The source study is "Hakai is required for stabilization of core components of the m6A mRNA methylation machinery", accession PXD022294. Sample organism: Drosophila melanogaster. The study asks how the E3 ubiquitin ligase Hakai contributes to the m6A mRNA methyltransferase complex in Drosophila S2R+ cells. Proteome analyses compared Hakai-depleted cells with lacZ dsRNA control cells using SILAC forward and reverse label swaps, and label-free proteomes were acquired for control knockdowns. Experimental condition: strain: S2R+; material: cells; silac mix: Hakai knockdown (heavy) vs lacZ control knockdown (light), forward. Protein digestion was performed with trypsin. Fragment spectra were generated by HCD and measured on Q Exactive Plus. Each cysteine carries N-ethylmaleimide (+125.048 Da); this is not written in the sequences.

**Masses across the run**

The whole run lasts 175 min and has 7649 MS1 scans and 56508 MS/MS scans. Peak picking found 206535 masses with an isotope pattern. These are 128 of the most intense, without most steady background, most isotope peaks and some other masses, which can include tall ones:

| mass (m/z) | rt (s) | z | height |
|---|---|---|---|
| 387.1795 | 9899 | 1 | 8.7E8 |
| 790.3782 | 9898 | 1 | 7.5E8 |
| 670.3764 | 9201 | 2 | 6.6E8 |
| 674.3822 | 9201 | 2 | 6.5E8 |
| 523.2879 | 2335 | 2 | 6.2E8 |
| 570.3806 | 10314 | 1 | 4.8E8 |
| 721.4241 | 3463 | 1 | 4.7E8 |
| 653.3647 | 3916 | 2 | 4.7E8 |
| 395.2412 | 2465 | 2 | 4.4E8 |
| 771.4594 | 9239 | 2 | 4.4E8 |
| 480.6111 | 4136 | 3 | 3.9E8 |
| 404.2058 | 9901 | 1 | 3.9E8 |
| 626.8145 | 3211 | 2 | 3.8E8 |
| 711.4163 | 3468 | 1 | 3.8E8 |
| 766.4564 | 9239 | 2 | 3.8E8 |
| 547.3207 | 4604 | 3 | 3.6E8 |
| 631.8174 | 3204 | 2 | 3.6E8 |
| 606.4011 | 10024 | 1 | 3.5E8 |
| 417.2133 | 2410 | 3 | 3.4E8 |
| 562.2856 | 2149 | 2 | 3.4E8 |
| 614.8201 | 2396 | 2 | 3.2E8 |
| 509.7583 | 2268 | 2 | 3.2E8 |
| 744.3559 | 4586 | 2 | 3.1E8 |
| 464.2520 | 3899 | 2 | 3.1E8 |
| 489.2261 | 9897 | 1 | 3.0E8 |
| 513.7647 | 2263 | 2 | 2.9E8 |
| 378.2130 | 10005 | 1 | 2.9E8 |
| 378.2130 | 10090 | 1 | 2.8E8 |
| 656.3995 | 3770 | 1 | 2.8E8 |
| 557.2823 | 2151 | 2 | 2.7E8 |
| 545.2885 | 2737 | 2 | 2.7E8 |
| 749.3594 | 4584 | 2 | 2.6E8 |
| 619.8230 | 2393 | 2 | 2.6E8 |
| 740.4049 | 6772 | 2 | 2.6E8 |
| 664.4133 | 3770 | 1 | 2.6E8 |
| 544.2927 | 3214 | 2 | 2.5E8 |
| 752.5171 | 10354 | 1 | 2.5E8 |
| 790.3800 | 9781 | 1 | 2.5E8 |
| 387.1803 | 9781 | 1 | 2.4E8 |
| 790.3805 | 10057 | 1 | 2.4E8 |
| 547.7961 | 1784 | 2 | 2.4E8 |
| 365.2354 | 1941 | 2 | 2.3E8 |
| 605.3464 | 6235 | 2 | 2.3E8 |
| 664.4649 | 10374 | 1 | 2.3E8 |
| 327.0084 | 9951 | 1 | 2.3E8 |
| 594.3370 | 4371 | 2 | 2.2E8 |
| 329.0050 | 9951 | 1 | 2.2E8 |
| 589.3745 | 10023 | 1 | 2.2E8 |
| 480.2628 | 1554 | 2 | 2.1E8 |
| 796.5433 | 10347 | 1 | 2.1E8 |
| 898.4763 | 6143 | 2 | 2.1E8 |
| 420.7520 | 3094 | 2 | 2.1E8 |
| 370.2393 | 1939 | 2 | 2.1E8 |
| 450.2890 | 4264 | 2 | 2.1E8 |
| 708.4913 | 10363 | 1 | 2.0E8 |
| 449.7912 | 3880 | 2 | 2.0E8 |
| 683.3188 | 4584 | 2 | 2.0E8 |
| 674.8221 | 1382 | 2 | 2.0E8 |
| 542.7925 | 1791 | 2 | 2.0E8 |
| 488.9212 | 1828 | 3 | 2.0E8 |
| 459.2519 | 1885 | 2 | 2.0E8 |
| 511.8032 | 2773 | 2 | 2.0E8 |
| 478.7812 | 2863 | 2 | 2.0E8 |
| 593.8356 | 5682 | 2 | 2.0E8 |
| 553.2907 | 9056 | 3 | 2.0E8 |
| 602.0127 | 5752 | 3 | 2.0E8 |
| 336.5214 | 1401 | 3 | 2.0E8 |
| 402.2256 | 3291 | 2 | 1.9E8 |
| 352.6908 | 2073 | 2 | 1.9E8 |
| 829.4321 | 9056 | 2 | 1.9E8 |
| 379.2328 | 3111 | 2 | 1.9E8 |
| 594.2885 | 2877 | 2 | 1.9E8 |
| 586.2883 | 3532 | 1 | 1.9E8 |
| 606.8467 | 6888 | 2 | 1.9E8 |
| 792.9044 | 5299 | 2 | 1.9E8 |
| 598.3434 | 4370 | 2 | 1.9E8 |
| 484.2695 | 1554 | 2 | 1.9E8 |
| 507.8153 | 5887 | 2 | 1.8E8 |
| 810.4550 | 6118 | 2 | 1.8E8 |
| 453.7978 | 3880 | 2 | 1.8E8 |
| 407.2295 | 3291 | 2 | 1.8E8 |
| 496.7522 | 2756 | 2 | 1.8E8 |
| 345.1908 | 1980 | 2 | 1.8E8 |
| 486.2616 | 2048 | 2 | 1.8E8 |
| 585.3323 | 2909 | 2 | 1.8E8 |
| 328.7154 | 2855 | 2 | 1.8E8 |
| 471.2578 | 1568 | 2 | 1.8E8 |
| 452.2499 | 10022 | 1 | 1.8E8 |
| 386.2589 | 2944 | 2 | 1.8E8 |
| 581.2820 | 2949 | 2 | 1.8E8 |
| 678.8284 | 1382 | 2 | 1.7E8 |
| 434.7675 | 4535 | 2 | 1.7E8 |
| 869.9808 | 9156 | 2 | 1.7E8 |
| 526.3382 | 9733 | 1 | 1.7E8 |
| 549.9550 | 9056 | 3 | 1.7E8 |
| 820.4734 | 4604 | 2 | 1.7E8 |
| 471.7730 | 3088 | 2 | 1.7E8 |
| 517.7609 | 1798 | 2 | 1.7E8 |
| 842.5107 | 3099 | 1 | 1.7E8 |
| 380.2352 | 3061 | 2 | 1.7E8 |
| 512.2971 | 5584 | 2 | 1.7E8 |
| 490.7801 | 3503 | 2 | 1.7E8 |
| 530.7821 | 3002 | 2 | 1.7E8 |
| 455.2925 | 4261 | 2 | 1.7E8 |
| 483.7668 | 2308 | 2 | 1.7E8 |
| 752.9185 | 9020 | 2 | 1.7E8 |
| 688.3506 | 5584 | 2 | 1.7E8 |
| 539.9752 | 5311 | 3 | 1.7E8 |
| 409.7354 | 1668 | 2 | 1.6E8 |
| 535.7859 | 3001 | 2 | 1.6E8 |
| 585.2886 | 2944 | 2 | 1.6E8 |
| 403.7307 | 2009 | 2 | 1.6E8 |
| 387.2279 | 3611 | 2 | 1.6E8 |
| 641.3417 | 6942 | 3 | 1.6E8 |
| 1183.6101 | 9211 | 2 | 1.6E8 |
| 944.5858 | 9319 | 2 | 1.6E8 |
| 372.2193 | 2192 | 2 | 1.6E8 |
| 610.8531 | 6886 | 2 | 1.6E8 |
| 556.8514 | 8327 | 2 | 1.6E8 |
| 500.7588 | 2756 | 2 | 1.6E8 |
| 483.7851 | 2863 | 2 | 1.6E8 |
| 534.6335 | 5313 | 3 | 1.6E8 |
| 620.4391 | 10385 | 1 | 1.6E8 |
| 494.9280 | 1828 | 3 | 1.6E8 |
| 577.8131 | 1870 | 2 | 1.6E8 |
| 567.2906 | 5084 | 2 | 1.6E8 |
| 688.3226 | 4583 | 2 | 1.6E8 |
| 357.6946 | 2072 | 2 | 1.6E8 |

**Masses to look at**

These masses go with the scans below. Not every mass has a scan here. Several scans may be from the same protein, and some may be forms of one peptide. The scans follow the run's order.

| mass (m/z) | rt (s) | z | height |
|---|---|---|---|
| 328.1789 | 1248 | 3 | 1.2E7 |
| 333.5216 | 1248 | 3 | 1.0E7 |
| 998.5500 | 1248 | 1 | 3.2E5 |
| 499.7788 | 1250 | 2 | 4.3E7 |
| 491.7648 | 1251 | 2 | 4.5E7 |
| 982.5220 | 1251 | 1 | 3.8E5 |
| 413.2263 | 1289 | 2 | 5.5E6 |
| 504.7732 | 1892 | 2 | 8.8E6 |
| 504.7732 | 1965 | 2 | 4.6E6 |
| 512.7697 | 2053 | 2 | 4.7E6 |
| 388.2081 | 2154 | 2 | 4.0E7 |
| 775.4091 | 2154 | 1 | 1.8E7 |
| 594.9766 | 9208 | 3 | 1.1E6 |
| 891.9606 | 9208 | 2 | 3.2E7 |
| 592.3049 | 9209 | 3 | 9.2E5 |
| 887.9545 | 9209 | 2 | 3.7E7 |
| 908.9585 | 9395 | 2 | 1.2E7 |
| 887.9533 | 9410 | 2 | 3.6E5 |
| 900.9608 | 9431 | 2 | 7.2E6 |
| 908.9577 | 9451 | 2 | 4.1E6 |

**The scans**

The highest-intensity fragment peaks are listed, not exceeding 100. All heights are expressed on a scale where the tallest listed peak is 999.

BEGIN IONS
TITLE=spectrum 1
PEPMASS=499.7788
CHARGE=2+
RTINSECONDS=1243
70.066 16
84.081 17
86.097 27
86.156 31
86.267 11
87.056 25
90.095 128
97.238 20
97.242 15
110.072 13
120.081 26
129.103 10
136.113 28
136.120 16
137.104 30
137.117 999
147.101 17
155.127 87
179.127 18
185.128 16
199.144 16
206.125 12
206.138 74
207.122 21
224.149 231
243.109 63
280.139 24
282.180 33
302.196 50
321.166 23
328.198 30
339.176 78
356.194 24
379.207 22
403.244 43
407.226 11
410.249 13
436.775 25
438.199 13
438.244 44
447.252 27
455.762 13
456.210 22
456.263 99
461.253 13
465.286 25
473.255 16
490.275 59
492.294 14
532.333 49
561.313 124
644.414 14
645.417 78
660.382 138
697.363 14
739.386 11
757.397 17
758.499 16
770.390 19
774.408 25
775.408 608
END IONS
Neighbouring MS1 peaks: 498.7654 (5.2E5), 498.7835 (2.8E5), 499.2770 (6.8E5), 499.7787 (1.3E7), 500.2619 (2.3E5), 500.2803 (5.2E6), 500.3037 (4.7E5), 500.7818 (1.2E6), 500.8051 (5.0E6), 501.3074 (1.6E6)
Peaks accounted for: 155.127: y1 | 302.196: y2 | 403.244: y3 | 490.275: y4 | 561.313: y5 | 660.382: y6 | 775.408: y7 | 456.263: y8^2 | 224.149: b2 | 339.176: b3 | 438.244: b4 | 697.363: b7 | 137.117: y1-18 | 757.397: y7-18 | 379.207: y7-18^2 | 206.138: b2-18 | 207.122: b2-17 | 321.166: b3-18 | 410.249: a4 | 120.081: immonium F
Best candidate: SK[+8.0142]DVASTFK[+8.0142]
Probability: 99%
Next best: -
Protein: Fimbrin (Fim, O61604)

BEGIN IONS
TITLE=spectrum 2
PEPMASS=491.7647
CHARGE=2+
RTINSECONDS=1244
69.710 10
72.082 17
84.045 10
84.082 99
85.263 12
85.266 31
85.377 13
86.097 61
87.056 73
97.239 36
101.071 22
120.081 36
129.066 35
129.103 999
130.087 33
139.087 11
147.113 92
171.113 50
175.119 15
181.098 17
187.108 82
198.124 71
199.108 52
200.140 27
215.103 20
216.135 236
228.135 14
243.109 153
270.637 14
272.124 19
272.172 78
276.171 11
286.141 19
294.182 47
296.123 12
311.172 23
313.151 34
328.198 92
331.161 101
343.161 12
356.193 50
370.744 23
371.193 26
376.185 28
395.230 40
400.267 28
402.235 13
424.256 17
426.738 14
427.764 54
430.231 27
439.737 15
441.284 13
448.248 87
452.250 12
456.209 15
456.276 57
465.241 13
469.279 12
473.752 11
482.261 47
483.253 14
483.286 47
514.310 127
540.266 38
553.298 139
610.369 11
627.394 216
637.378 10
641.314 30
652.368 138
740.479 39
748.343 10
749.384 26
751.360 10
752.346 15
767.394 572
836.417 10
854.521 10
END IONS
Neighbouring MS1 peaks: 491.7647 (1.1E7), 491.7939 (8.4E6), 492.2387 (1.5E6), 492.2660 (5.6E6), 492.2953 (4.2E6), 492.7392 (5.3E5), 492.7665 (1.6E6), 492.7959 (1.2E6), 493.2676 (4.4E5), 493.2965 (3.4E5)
Peaks accounted for: 147.113: y1 | 294.182: y2 | 395.230: y3 | 482.261: y4 | 553.298: y5 | 652.368: y6 | 767.394: y7 | 448.248: y8^2 | 216.135: b2 | 331.161: b3 | 430.231: b4 | 836.417: b8 | 129.103: y1-18 | 130.087: y1-17 | 276.171: y2-18 | 749.384: y7-18 | 439.737: y8-17^2 | 198.124: b2-18 | 199.108: b2-17 | 313.151: b3-18 | 286.141: b6-17^2 | 402.235: a4 | 483.253: precursor-17^2 | 72.082: immonium V | 84.082: immonium K-17 | 120.081: immonium F
Best candidate: SKDVASTFK
Probability: 99%
Next best: -
Protein: Fimbrin (Fim, O61604)
Probable co-eluting peptide: AGNILNKPR/2 at m/z 491.79, with 129.066: b2 | 175.119: y1 | 243.109: b3 | 272.172: y2 | 356.193: b4 | 400.267: y3 | 469.279: b5 | 514.310: y4 | 627.394: y5 | 740.479: y6 | 854.521: y7

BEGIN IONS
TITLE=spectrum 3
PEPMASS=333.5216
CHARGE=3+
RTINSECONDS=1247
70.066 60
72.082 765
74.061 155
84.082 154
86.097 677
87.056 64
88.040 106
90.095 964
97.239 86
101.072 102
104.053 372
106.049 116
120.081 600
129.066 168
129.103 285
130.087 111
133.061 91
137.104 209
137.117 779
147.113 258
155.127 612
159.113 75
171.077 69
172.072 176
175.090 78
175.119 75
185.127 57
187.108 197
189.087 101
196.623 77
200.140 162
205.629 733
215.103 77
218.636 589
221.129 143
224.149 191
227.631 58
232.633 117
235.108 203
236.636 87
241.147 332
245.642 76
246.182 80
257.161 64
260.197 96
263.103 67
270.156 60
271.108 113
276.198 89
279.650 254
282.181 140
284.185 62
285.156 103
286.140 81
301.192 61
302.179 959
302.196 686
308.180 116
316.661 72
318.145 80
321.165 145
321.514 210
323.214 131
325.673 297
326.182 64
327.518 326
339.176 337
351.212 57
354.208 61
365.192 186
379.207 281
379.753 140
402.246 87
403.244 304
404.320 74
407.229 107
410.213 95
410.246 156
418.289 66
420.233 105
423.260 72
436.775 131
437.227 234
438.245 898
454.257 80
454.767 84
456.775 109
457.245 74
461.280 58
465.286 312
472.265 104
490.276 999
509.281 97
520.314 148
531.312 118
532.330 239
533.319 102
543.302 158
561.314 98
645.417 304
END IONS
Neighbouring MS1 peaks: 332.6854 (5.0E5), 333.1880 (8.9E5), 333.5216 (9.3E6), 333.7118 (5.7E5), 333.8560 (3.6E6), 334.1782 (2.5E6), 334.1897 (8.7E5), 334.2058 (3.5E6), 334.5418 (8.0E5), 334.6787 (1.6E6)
Same neutral mass as scan 1, in a different charge state and at about the same time. Recurring here: scan 1's b2, b3, b4, y1, y2, y3, y4 and y5.
Peaks accounted for: 155.127: y1 | 302.196: y2 | 403.244: y3 | 490.276: y4 | 245.642: y4^2 | 561.314: y5 | 224.149: b2 | 339.176: b3 | 438.245: b4 | 509.281: b5 | 137.117: y1-18 | 284.185: y2-18 | 472.265: y4-18 | 236.636: y4-18^2 | 543.302: y5-18 | 379.207: y7-18^2 | 321.165: b3-18 | 420.233: b4-18 | 327.518: precursor-18^3 | 286.140: internal-DVA | 351.212: internal-K[+8.0142]DV | 72.082: immonium V | 74.061: immonium T | 88.040: immonium D | 120.081: immonium F
Best candidate: SK[+8.0142]DVASTFK[+8.0142]
Probability: 99%
Next best: -
Protein: Fimbrin (Fim, O61604)

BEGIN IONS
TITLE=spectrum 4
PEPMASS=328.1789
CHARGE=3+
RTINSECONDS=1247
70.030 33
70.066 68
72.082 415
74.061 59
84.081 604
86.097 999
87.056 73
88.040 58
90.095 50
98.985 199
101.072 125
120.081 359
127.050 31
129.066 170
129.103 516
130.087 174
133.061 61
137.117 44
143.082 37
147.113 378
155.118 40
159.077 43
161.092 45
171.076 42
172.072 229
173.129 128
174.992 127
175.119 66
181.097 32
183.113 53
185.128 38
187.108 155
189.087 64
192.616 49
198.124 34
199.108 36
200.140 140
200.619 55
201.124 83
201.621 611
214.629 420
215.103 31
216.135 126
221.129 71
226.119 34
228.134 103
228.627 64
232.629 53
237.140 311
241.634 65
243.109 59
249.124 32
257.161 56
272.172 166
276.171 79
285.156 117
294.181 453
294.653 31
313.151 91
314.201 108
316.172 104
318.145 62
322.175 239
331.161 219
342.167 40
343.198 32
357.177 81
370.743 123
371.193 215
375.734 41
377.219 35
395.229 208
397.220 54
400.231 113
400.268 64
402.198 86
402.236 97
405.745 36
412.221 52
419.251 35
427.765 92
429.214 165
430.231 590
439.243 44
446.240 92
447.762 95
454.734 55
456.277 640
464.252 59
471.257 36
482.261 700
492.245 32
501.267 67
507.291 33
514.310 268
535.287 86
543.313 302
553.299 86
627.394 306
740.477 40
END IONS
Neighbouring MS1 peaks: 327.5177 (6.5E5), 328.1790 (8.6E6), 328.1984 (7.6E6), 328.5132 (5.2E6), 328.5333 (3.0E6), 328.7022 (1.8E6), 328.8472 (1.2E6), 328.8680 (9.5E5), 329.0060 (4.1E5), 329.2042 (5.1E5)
The same neutral mass as scan 2, at another charge and at about the same time. Shared peaks include that scan's b2, b3, b4, y1, y2, y3, y4 and y5.
Peaks accounted for: 147.113: y1 | 74.061: y1^2 | 294.181: y2 | 395.229: y3 | 482.261: y4 | 241.634: y4^2 | 553.299: y5 | 216.135: b2 | 331.161: b3 | 430.231: b4 | 501.267: b5 | 294.653: b6^2 | 129.103: y1-18 | 130.087: y1-17 | 276.171: y2-18 | 377.219: y3-18 | 464.252: y4-18 | 232.629: y4-18^2 | 535.287: y5-18 | 439.243: y8-18^2 | 198.124: b2-18 | 199.108: b2-17 | 313.151: b3-18 | 412.221: b4-18 | 402.236: a4 | 322.175: precursor-18^3 | 343.198: internal-KDV | 72.082: immonium V | 84.081: immonium K-17 | 88.040: immonium D | 120.081: immonium F
Best candidate: SKDVASTFK
Probability: 99%
Next best: -
Protein: Fimbrin (Fim, O61604)
Probable co-eluting peptide: AGNILNKPR/3 at m/z 328.20, with 129.066: b2 | 175.119: y1 | 243.109: b3 | 272.172: y2 | 400.268: y3 | 514.310: y4 | 627.394: y5 | 740.477: y6

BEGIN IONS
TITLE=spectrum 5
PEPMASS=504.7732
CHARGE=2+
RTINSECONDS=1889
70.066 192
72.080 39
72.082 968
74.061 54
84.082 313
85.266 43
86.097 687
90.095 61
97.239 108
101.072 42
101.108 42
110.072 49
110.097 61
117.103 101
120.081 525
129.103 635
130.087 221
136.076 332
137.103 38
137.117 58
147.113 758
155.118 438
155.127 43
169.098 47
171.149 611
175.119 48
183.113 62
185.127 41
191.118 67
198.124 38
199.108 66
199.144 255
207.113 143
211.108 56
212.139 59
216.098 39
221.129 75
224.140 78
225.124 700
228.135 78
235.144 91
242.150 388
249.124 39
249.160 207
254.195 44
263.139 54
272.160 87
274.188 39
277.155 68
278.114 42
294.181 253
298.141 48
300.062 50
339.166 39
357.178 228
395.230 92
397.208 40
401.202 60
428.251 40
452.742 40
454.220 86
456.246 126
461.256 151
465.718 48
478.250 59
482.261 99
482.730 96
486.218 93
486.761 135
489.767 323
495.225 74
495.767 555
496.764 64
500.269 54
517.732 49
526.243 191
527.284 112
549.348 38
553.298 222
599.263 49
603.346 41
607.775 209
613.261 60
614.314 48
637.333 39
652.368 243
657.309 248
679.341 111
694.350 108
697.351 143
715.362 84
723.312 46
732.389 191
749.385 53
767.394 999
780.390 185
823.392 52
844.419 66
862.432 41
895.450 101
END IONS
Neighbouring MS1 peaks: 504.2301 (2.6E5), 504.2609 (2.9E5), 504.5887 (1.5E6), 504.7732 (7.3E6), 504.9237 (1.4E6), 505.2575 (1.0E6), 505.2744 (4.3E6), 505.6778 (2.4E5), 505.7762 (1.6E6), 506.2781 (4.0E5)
Relative to scan 4, the neutral mass is about 26.02 Da heavier. Recurring here: scan 4's y1, y2, y3, y4 and y5. Shifted by that mass: that scan's b2 to 242.150, b3 to 357.178, b4 to 456.246, b5 to 527.284.
Peaks accounted for: 147.113: y1 | 294.181: y2 | 395.230: y3 | 482.261: y4 | 553.298: y5 | 277.155: y5^2 | 652.368: y6 | 767.394: y7 | 242.150: b2 | 357.178: b3 | 456.246: b4 | 527.284: b5 | 614.314: b6 | 715.362: b7 | 862.432: b8 | 129.103: y1-18 | 130.087: y1-17 | 749.385: y7-18 | 224.140: b2-18 | 225.124: b2-17 | 339.166: b3-18 | 697.351: b7-18 | 844.419: b8-18 | 428.251: a4 | 495.767: precursor-18^2 | 221.129: internal-TF-28 | 249.124: internal-TF | 72.082: immonium V | 74.061: immonium T | 84.082: immonium K-17 | 101.108: immonium K | 120.081: immonium F
Best candidate: [+26.0157]-SKDVASTFK
Probability: 75%
Next best: -
Protein: Fimbrin (Fim, O61604), if the peptide is right

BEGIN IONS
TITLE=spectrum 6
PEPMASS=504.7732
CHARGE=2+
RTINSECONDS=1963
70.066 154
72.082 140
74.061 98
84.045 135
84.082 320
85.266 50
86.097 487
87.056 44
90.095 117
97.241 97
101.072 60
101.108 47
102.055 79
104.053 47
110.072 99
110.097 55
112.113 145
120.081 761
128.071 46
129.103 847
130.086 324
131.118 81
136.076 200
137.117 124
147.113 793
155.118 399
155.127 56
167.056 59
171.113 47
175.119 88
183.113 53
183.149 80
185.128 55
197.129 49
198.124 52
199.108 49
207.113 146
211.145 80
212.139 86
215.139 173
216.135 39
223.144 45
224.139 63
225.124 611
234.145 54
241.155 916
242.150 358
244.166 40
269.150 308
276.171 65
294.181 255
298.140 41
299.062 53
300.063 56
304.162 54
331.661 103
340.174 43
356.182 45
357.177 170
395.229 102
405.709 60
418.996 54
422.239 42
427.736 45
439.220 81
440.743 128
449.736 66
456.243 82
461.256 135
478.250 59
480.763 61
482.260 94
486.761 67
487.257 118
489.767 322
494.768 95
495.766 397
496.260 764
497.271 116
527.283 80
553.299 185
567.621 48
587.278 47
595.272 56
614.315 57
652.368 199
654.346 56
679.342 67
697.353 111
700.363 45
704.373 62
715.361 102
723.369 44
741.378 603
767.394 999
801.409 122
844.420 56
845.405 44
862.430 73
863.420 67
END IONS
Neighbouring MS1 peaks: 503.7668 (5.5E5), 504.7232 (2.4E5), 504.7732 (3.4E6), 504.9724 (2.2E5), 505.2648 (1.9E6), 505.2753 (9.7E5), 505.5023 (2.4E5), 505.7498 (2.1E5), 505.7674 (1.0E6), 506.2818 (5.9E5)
Compared with scan 4, the neutral mass is about 26.02 Da heavier. The peaks in common include that scan's y1, y2, y3, y4 and y5. Moved by the same mass: scan 4's b2 to 242.150, b3 to 357.177, b4 to 456.243, b5 to 527.283.
Peaks accounted for: 147.113: y1 | 294.181: y2 | 395.229: y3 | 482.260: y4 | 553.299: y5 | 652.368: y6 | 767.394: y7 | 242.150: b2 | 357.177: b3 | 456.243: b4 | 527.283: b5 | 614.315: b6 | 715.361: b7 | 862.430: b8 | 129.103: y1-18 | 130.086: y1-17 | 276.171: y2-18 | 224.139: b2-18 | 225.124: b2-17 | 439.220: b4-17 | 697.353: b7-18 | 844.420: b8-18 | 845.405: b8-17 | 495.766: precursor-18^2 | 496.260: precursor-17^2 | 171.113: internal-VA | 72.082: immonium V | 74.061: immonium T | 84.082: immonium K-17 | 101.108: immonium K | 120.081: immonium F
Best candidate: [+26.0157]-SKDVASTFK
Probability: 80%
Next best: -
Protein: Fimbrin (Fim, O61604), if the peptide is right

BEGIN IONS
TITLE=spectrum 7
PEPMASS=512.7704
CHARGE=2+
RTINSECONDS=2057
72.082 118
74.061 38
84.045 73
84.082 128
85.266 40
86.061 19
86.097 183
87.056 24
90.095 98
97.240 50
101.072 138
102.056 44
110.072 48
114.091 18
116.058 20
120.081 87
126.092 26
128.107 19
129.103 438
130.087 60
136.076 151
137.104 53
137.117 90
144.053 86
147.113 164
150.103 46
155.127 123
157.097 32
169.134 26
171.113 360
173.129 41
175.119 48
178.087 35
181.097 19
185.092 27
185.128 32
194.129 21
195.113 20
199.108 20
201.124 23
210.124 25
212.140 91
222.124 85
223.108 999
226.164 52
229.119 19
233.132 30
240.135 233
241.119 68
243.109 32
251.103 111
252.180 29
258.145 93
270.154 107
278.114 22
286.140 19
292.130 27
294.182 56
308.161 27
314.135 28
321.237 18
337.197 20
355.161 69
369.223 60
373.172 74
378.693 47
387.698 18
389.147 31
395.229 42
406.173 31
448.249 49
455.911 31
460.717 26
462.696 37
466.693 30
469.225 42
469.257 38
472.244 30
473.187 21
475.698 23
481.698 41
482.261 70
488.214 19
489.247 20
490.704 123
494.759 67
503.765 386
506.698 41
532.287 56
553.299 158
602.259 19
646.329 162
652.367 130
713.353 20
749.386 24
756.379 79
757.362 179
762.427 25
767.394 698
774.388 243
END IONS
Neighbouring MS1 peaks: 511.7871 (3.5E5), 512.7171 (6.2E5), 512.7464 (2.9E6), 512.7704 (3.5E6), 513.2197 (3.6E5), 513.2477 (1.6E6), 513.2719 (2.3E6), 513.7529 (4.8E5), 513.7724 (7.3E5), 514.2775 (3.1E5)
Compared with scan 4, the neutral mass is about 42.01 Da heavier. Shared peaks include scan 4's y1, y2, y3, y4 and y5. Moved by the same mass: that scan's b2 to 258.145, b3 to 373.172, b4 to 472.244.
Peaks accounted for: 147.113: y1 | 294.182: y2 | 395.229: y3 | 482.261: y4 | 553.299: y5 | 652.367: y6 | 767.394: y7 | 448.249: y8^2 | 258.145: b2 | 373.172: b3 | 472.244: b4 | 129.103: y1-18 | 130.087: y1-17 | 749.386: y7-18 | 240.135: b2-18 | 241.119: b2-17 | 355.161: b3-18 | 713.353: b7-18 | 102.056: a1 | 503.765: precursor-18^2 | 286.140: internal-DVA | 72.082: immonium V | 74.061: immonium T | 84.082: immonium K-17 | 120.081: immonium F
Best candidate: [+42.0106]-SKDVASTFK
Probability: 90%
Next best: -
Protein: Fimbrin (Fim, O61604)

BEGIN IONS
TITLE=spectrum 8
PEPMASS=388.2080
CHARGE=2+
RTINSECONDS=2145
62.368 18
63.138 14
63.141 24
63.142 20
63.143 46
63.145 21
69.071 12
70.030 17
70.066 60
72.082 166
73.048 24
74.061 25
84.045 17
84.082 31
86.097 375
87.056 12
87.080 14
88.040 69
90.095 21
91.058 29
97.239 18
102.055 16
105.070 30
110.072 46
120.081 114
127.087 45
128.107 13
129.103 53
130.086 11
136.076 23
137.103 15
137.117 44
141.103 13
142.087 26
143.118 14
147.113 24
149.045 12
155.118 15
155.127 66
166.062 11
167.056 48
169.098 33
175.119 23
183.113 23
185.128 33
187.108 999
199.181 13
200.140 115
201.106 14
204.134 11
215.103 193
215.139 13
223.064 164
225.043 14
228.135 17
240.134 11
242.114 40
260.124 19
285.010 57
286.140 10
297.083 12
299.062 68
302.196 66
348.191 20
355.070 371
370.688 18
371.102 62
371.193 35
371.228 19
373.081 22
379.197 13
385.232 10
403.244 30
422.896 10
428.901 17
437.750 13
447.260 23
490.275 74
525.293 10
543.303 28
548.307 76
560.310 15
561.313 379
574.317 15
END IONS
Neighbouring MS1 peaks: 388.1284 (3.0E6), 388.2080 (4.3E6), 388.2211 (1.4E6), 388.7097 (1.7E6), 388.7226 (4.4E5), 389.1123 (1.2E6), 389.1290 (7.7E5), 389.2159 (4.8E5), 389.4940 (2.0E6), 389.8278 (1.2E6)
Compared with scan 3, this peptide measures about 223.14 Da lighter. The peaks in common include that scan's y1, y2, y3, y4 and y5. Shifted by that mass: that scan's b4 to 215.103 (b2 here), b5 to 286.140 (b3 here).
Peaks accounted for: 155.127: y1 | 302.196: y2 | 403.244: y3 | 490.275: y4 | 561.313: y5 | 215.103: b2 | 286.140: b3 | 137.117: y1-18 | 385.232: y3-18 | 543.303: y5-18 | 88.040: a1 | 187.108: a2 | 242.114: internal-AST-18 | 260.124: internal-AST | 72.082: immonium V | 74.061: immonium T | 120.081: immonium F
Best candidate: DVASTFK[+8.0142]
Probability: 98%
Next best: -
Protein: Fimbrin (Fim, O61604)

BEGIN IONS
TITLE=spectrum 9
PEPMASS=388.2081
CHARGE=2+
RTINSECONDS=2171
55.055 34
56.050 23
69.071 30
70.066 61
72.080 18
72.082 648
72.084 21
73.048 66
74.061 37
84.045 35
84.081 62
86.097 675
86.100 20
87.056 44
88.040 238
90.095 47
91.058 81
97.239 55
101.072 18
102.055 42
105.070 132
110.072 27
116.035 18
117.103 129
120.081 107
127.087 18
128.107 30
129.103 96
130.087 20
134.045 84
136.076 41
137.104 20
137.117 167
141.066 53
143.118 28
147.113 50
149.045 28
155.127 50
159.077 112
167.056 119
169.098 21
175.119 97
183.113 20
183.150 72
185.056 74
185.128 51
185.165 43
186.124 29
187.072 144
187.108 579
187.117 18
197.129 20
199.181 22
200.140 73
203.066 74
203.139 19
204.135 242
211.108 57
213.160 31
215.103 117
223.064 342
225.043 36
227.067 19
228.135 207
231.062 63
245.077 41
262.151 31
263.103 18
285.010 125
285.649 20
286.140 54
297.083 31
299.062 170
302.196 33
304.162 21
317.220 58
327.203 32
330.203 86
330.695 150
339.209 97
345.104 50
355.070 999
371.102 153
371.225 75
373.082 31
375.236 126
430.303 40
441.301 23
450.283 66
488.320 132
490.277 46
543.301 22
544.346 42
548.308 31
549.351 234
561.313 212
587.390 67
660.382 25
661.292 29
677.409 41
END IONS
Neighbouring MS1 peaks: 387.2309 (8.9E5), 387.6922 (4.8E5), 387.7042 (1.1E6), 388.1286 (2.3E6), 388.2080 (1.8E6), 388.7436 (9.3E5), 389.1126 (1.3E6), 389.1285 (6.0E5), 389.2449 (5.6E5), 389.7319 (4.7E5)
The same precursor as scan 8 and at about the same time. Recurring here: scan 8's b2, b3, y1, y2, y4 and y5.
Peaks accounted for: 155.127: y1 | 302.196: y2 | 490.277: y4 | 561.313: y5 | 660.382: y6 | 330.695: y6^2 | 215.103: b2 | 286.140: b3 | 137.117: y1-18 | 543.301: y5-18 | 88.040: a1 | 187.108: a2 | 72.082: immonium V | 74.061: immonium T | 120.081: immonium F
Best candidate: DVASTFK[+8.0142]
Probability: 55%
Next best: -
Protein: Fimbrin (Fim, O61604), if the peptide is right

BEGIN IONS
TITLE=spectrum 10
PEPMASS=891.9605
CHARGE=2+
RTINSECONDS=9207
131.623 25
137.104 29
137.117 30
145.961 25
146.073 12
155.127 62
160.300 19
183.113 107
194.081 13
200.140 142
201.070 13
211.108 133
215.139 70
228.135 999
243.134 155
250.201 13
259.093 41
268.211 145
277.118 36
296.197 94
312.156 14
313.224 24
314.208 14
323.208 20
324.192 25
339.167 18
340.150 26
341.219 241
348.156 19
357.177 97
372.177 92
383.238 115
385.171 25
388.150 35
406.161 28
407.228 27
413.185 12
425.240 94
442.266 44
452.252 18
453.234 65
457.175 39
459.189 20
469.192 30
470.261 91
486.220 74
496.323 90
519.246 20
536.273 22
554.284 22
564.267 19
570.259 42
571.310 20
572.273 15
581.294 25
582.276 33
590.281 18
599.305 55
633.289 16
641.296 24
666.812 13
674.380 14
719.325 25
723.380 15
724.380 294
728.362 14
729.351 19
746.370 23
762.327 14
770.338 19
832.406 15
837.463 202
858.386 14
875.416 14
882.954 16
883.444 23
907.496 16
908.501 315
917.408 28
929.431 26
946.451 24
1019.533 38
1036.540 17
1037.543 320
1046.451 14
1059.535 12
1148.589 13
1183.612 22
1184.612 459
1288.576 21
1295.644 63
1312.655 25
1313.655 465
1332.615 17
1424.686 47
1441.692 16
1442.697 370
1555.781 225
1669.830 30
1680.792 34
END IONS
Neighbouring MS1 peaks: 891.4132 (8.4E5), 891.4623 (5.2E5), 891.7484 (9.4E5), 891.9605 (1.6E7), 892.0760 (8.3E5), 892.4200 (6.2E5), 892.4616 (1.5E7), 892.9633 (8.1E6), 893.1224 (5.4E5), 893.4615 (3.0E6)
Peaks accounted for: 155.127: y1 | 268.211: y2 | 383.238: y3 | 496.323: y4 | 724.380: y5 | 837.463: y6 | 908.501: y7 | 1037.543: y8 | 1184.612: y9 | 1313.655: y10 | 1442.697: y11 | 1555.781: y12 | 1669.830: y13 | 228.135: b2 | 341.219: b3 | 470.261: b4 | 599.305: b5 | 746.370: b6 | 875.416: b7 | 946.451: b8 | 1059.535: b9 | 137.117: y1-18 | 250.201: y2-18 | 1019.533: y8-18 | 1295.644: y10-18 | 1424.686: y11-18 | 211.108: b2-17 | 323.208: b3-18 | 324.192: b3-17 | 452.252: b4-18 | 453.234: b4-17 | 581.294: b5-18 | 582.276: b5-17 | 728.362: b6-18 | 729.351: b6-17 | 858.386: b7-17 | 929.431: b8-17 | 200.140: a2 | 313.224: a3 | 442.266: a4 | 571.310: a5 | 882.954: precursor-18^2 | 883.444: precursor-17^2 | 215.139: internal-LE-28 | 243.134: internal-LE | 259.093: internal-EE | 277.118: internal-EF | 339.167: internal-NLE-18 | 348.156: internal-FEA | 357.177: internal-NLE | 372.177: internal-LEE | 388.150: internal-EEF-18 | 406.161: internal-EEF | 413.185: internal-ALC | 457.175: internal-CLD | 486.220: internal-NLEE | 519.246: internal-LEEF | 570.259: internal-LCLD
Best candidate: LNLEEFEALCLDLK[+8.0142]
Probability: 99%
Next best: -
Protein: Fimbrin (Fim, O61604)

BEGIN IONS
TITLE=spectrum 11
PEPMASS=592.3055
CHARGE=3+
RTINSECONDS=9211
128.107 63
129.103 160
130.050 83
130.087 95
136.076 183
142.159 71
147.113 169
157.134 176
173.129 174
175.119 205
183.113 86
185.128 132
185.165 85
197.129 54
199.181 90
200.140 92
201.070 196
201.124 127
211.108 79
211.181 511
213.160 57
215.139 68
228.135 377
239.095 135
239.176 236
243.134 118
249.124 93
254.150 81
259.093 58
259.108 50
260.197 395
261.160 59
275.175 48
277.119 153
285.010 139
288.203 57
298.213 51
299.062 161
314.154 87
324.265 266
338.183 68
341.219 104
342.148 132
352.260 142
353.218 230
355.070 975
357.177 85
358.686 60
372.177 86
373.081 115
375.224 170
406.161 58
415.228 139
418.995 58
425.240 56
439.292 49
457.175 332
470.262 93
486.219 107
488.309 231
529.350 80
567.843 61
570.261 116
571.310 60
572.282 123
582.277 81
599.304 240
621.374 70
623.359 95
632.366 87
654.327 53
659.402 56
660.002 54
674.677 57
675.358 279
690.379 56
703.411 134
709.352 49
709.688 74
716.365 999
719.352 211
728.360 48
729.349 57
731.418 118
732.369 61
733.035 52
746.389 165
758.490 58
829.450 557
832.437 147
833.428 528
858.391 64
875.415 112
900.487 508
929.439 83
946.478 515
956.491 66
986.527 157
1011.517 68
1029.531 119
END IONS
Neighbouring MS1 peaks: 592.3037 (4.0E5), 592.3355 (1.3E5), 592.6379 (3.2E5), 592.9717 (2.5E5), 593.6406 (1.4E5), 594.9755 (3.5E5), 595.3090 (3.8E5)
Compared with scan 10, this peptide measures about 8.01 Da lighter. Shared peaks include scan 10's b2, b3, b4, b5 and b7. Shifted by that mass: that scan's y1 to 147.113, y2 to 260.197, y3 to 375.224, y4 to 488.309, y5 to 716.365.
Peaks accounted for: 147.113: y1 | 260.197: y2 | 375.224: y3 | 488.309: y4 | 716.365: y5 | 358.686: y5^2 | 829.450: y6 | 415.228: y6^2 | 900.487: y7 | 1029.531: y8 | 228.135: b2 | 341.219: b3 | 470.262: b4 | 599.304: b5 | 875.415: b7 | 129.103: y1-18 | 130.087: y1-17 | 1011.517: y8-18 | 211.108: b2-17 | 582.277: b5-17 | 728.360: b6-18 | 729.349: b6-17 | 858.391: b7-17 | 200.140: a2 | 571.310: a5 | 357.177: internal-NLE | 372.177: internal-LEE | 406.161: internal-EEF | 457.175: internal-CLD | 486.219: internal-NLEE | 570.261: internal-LCLD
Best candidate: LNLEEFEALCLDLK
Probability: 99%
Next best: -
Protein: Fimbrin (Fim, O61604)

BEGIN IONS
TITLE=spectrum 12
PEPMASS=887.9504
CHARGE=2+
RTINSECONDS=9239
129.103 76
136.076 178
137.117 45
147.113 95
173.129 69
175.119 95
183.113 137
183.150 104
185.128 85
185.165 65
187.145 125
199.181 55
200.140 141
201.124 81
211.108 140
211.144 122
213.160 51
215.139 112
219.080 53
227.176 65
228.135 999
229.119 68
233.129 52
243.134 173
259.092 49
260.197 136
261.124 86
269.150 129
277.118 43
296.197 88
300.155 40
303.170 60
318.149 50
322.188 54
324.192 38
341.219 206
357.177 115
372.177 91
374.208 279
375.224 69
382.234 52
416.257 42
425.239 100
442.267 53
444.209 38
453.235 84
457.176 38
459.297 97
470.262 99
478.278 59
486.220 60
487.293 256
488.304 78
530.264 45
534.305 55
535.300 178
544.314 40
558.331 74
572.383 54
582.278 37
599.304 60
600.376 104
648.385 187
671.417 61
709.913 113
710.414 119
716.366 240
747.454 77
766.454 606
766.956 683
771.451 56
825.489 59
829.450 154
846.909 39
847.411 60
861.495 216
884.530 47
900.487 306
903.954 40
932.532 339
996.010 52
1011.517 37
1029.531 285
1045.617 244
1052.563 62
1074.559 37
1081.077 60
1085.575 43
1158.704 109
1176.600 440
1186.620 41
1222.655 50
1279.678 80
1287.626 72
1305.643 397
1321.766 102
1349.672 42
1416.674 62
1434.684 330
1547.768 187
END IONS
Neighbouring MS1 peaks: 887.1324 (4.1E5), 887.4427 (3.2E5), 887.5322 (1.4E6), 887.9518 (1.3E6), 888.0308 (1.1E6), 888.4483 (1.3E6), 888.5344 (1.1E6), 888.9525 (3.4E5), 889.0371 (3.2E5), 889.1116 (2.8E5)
Same neutral mass as scan 11, at another charge and at about the same time. Shared peaks include scan 11's y1, y2, y3, y4, y5, y6, y7 and y8.
Peaks accounted for: 147.113: y1 | 260.197: y2 | 375.224: y3 | 488.304: y4 | 716.366: y5 | 829.450: y6 | 900.487: y7 | 1029.531: y8 | 1176.600: y9 | 1305.643: y10 | 1434.684: y11 | 1547.768: y12 | 228.135: b2 | 341.219: b3 | 470.262: b4 | 599.304: b5 | 129.103: y1-18 | 1011.517: y8-18 | 1287.626: y10-18 | 1416.674: y11-18 | 211.108: b2-17 | 324.192: b3-17 | 453.235: b4-17 | 582.278: b5-17 | 200.140: a2 | 442.267: a4 | 357.177: internal-NLE | 372.177: internal-LEE | 457.176: internal-CLD | 486.220: internal-NLEE
Best candidate: LNLEEFEALCLDLK
Probability: 99%
Next best: -
Protein: Fimbrin (Fim, O61604)

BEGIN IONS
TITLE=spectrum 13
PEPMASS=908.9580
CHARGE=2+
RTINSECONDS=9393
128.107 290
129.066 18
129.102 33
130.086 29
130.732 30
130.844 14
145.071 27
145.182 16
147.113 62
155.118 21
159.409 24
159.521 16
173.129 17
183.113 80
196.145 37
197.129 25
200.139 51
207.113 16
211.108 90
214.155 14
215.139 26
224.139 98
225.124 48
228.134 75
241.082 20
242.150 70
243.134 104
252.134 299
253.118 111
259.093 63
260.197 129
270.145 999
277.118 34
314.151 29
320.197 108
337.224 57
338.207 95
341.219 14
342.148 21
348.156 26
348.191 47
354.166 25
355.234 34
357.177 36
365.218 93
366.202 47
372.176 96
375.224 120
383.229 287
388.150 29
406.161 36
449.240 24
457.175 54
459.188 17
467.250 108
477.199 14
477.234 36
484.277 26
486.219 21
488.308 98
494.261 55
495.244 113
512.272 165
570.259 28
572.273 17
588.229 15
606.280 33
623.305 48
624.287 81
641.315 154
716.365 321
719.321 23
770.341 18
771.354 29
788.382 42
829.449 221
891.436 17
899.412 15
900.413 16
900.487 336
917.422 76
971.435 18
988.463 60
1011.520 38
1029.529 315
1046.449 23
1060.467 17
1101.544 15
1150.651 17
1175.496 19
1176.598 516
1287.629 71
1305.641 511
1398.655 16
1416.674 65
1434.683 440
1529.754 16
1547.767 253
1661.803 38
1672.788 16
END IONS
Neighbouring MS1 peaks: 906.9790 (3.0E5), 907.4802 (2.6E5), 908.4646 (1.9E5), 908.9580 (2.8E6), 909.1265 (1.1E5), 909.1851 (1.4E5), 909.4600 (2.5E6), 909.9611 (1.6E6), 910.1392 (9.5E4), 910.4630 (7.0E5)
Peaks accounted for: no assignments
Best candidate: no reliable match

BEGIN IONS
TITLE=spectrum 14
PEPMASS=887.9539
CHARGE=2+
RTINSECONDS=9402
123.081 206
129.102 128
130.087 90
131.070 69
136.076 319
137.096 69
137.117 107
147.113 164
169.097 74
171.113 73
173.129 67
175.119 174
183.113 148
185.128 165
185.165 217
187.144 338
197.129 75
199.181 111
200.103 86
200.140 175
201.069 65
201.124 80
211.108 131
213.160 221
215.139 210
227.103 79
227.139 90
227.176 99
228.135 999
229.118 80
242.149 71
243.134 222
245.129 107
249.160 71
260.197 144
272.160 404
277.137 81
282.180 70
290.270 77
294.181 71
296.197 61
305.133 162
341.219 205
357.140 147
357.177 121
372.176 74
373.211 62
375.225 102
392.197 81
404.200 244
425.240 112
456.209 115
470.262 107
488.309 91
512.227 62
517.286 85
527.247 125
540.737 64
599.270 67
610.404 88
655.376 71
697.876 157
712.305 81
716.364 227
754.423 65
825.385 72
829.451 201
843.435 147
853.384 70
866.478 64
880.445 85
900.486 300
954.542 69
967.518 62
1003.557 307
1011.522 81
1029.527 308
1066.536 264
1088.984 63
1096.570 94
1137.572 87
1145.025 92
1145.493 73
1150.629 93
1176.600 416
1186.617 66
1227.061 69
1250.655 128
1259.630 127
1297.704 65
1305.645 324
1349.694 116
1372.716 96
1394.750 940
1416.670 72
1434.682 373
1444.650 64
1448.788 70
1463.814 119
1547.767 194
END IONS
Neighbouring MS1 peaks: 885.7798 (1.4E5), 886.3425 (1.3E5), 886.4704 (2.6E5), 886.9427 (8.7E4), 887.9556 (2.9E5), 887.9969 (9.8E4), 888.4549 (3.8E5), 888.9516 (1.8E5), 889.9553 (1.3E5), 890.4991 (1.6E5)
The same neutral mass as scan 11, at another charge, but 3 min later. Shared peaks include that scan's y1, y2, y3, y4, y5, y6, y7 and y8.
Peaks accounted for: 147.113: y1 | 260.197: y2 | 375.225: y3 | 488.309: y4 | 716.364: y5 | 829.451: y6 | 900.486: y7 | 1029.527: y8 | 1176.600: y9 | 1305.645: y10 | 1434.682: y11 | 1547.767: y12 | 228.135: b2 | 341.219: b3 | 470.262: b4 | 129.102: y1-18 | 130.087: y1-17 | 1011.522: y8-18 | 1416.670: y11-18 | 211.108: b2-17 | 200.140: a2 | 357.177: internal-NLE | 372.176: internal-LEE
Best candidate: LNLEEFEALCLDLK
Probability: 99%
Next best: -
Protein: Fimbrin (Fim, O61604)

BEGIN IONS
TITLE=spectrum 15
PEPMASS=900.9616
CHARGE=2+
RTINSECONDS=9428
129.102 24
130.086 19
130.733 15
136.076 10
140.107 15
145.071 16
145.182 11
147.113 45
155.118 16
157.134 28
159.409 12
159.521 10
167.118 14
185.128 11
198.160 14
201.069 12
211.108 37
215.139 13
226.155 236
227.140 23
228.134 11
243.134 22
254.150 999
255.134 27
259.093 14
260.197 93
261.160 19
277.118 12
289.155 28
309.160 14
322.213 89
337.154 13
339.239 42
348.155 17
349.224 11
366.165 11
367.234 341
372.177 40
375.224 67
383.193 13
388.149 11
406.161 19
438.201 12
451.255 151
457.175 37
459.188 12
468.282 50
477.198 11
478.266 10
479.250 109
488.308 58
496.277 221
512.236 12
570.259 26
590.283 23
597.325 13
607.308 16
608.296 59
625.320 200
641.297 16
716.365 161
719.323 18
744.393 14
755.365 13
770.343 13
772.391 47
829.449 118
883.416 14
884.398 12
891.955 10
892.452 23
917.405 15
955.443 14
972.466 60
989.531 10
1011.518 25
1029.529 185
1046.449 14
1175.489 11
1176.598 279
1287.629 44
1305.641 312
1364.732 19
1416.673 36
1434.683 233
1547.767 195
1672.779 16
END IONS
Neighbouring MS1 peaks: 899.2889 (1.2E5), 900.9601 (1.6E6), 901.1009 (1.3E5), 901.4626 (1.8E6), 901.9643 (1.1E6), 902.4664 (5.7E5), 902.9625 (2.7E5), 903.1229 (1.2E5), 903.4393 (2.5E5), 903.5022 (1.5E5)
Peaks accounted for: 147.113: y1 | 260.197: y2 | 375.224: y3 | 488.308: y4 | 716.365: y5 | 829.449: y6 | 1029.529: y8 | 1176.598: y9 | 1305.641: y10 | 1434.683: y11 | 1547.767: y12 | 140.107: b1 | 254.150: b2 | 367.234: b3 | 496.277: b4 | 625.320: b5 | 772.391: b6 | 972.466: b8 | 129.102: y1-18 | 130.086: y1-17 | 1011.518: y8-18 | 1287.629: y10-18 | 1416.673: y11-18 | 349.224: b3-18 | 478.266: b4-18 | 479.250: b4-17 | 607.308: b5-18 | 608.296: b5-17 | 755.365: b6-17 | 883.416: b7-18 | 884.398: b7-17 | 955.443: b8-17 | 226.155: a2 | 339.239: a3 | 468.282: a4 | 597.325: a5 | 744.393: a6 | 891.955: precursor-18^2 | 892.452: precursor-17^2 | 157.134: internal-AL-28 | 185.128: internal-AL | 215.139: internal-LE-28 | 228.134: internal-NL | 243.134: internal-LE | 259.093: internal-EE | 277.118: internal-EF | 348.155: internal-FEA | 372.177: internal-LEE | 388.149: internal-EEF-18 | 406.161: internal-EEF | 457.175: internal-CLD | 477.198: internal-EFEA | 570.259: internal-LCLD
Best candidate: [+26.0157]-LNLEEFEALCLDLK
Probability: 45%
Next best: -
Protein: Fimbrin (Fim, O61604), if the peptide is right

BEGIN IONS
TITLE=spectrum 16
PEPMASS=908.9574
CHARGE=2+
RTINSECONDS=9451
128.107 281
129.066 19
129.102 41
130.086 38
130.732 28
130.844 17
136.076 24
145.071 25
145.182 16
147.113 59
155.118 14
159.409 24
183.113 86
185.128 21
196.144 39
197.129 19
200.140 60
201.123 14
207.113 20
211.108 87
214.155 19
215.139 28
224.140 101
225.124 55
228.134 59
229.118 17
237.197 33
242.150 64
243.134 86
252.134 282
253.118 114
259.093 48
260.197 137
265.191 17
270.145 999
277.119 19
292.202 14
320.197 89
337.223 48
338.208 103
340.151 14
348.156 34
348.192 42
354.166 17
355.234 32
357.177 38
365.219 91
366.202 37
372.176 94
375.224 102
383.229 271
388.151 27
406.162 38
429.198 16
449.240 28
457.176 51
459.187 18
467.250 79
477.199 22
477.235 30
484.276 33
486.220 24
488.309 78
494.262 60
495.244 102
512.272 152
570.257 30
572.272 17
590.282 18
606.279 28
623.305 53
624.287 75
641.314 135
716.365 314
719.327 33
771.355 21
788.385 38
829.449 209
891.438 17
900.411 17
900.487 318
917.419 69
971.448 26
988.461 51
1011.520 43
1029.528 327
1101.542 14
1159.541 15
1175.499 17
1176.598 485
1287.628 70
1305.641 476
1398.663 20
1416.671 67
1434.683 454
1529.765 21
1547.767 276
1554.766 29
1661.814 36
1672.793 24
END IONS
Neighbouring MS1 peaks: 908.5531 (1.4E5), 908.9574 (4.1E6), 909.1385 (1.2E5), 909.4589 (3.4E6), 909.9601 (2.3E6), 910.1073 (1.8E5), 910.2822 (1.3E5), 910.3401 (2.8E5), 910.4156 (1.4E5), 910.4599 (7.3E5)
Peaks accounted for: no assignments
Best candidate: not identified

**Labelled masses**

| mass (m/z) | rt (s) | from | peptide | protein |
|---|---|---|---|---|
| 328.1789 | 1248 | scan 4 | SKDVASTFK | Fim |
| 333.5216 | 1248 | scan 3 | SK[+8.0142]DVASTFK[+8.0142] | Fim |
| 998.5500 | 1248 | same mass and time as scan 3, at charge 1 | SK[+8.0142]DVASTFK[+8.0142] | Fim |
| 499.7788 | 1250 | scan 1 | SK[+8.0142]DVASTFK[+8.0142] | Fim |
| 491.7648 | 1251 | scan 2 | SKDVASTFK | Fim |
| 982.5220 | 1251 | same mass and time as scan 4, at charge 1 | SKDVASTFK | Fim |
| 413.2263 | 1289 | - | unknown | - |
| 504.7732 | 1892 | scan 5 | [+26.0157]-SKDVASTFK (uncertain) | Fim, if the peptide is right |
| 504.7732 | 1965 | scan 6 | [+26.0157]-SKDVASTFK (uncertain) | Fim, if the peptide is right |
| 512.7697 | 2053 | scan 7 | [+42.0106]-SKDVASTFK | Fim |
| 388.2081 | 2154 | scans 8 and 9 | DVASTFK[+8.0142] | Fim |
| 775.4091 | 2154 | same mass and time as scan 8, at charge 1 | DVASTFK[+8.0142] | Fim |
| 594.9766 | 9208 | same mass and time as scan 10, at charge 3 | LNLEEFEALCLDLK[+8.0142] | Fim |
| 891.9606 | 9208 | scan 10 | LNLEEFEALCLDLK[+8.0142] | Fim |
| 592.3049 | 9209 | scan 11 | LNLEEFEALCLDLK | Fim |
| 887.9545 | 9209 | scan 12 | LNLEEFEALCLDLK | Fim |
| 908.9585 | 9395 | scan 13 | unknown | - |
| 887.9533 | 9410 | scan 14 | LNLEEFEALCLDLK | Fim |
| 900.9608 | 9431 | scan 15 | [+26.0157]-LNLEEFEALCLDLK (only a guess) | Fim, if the peptide is right |
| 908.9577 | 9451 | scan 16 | unknown | - |

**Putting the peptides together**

- Scans 1, 2, 3, 4, 7, 8, 10, 11, 12 and 14: 3 peptides of Fimbrin (Fim, O61604). These scans cover residues 74-96 of its 640 residues. Scans 5, 6, 9 and 15 may belong here too.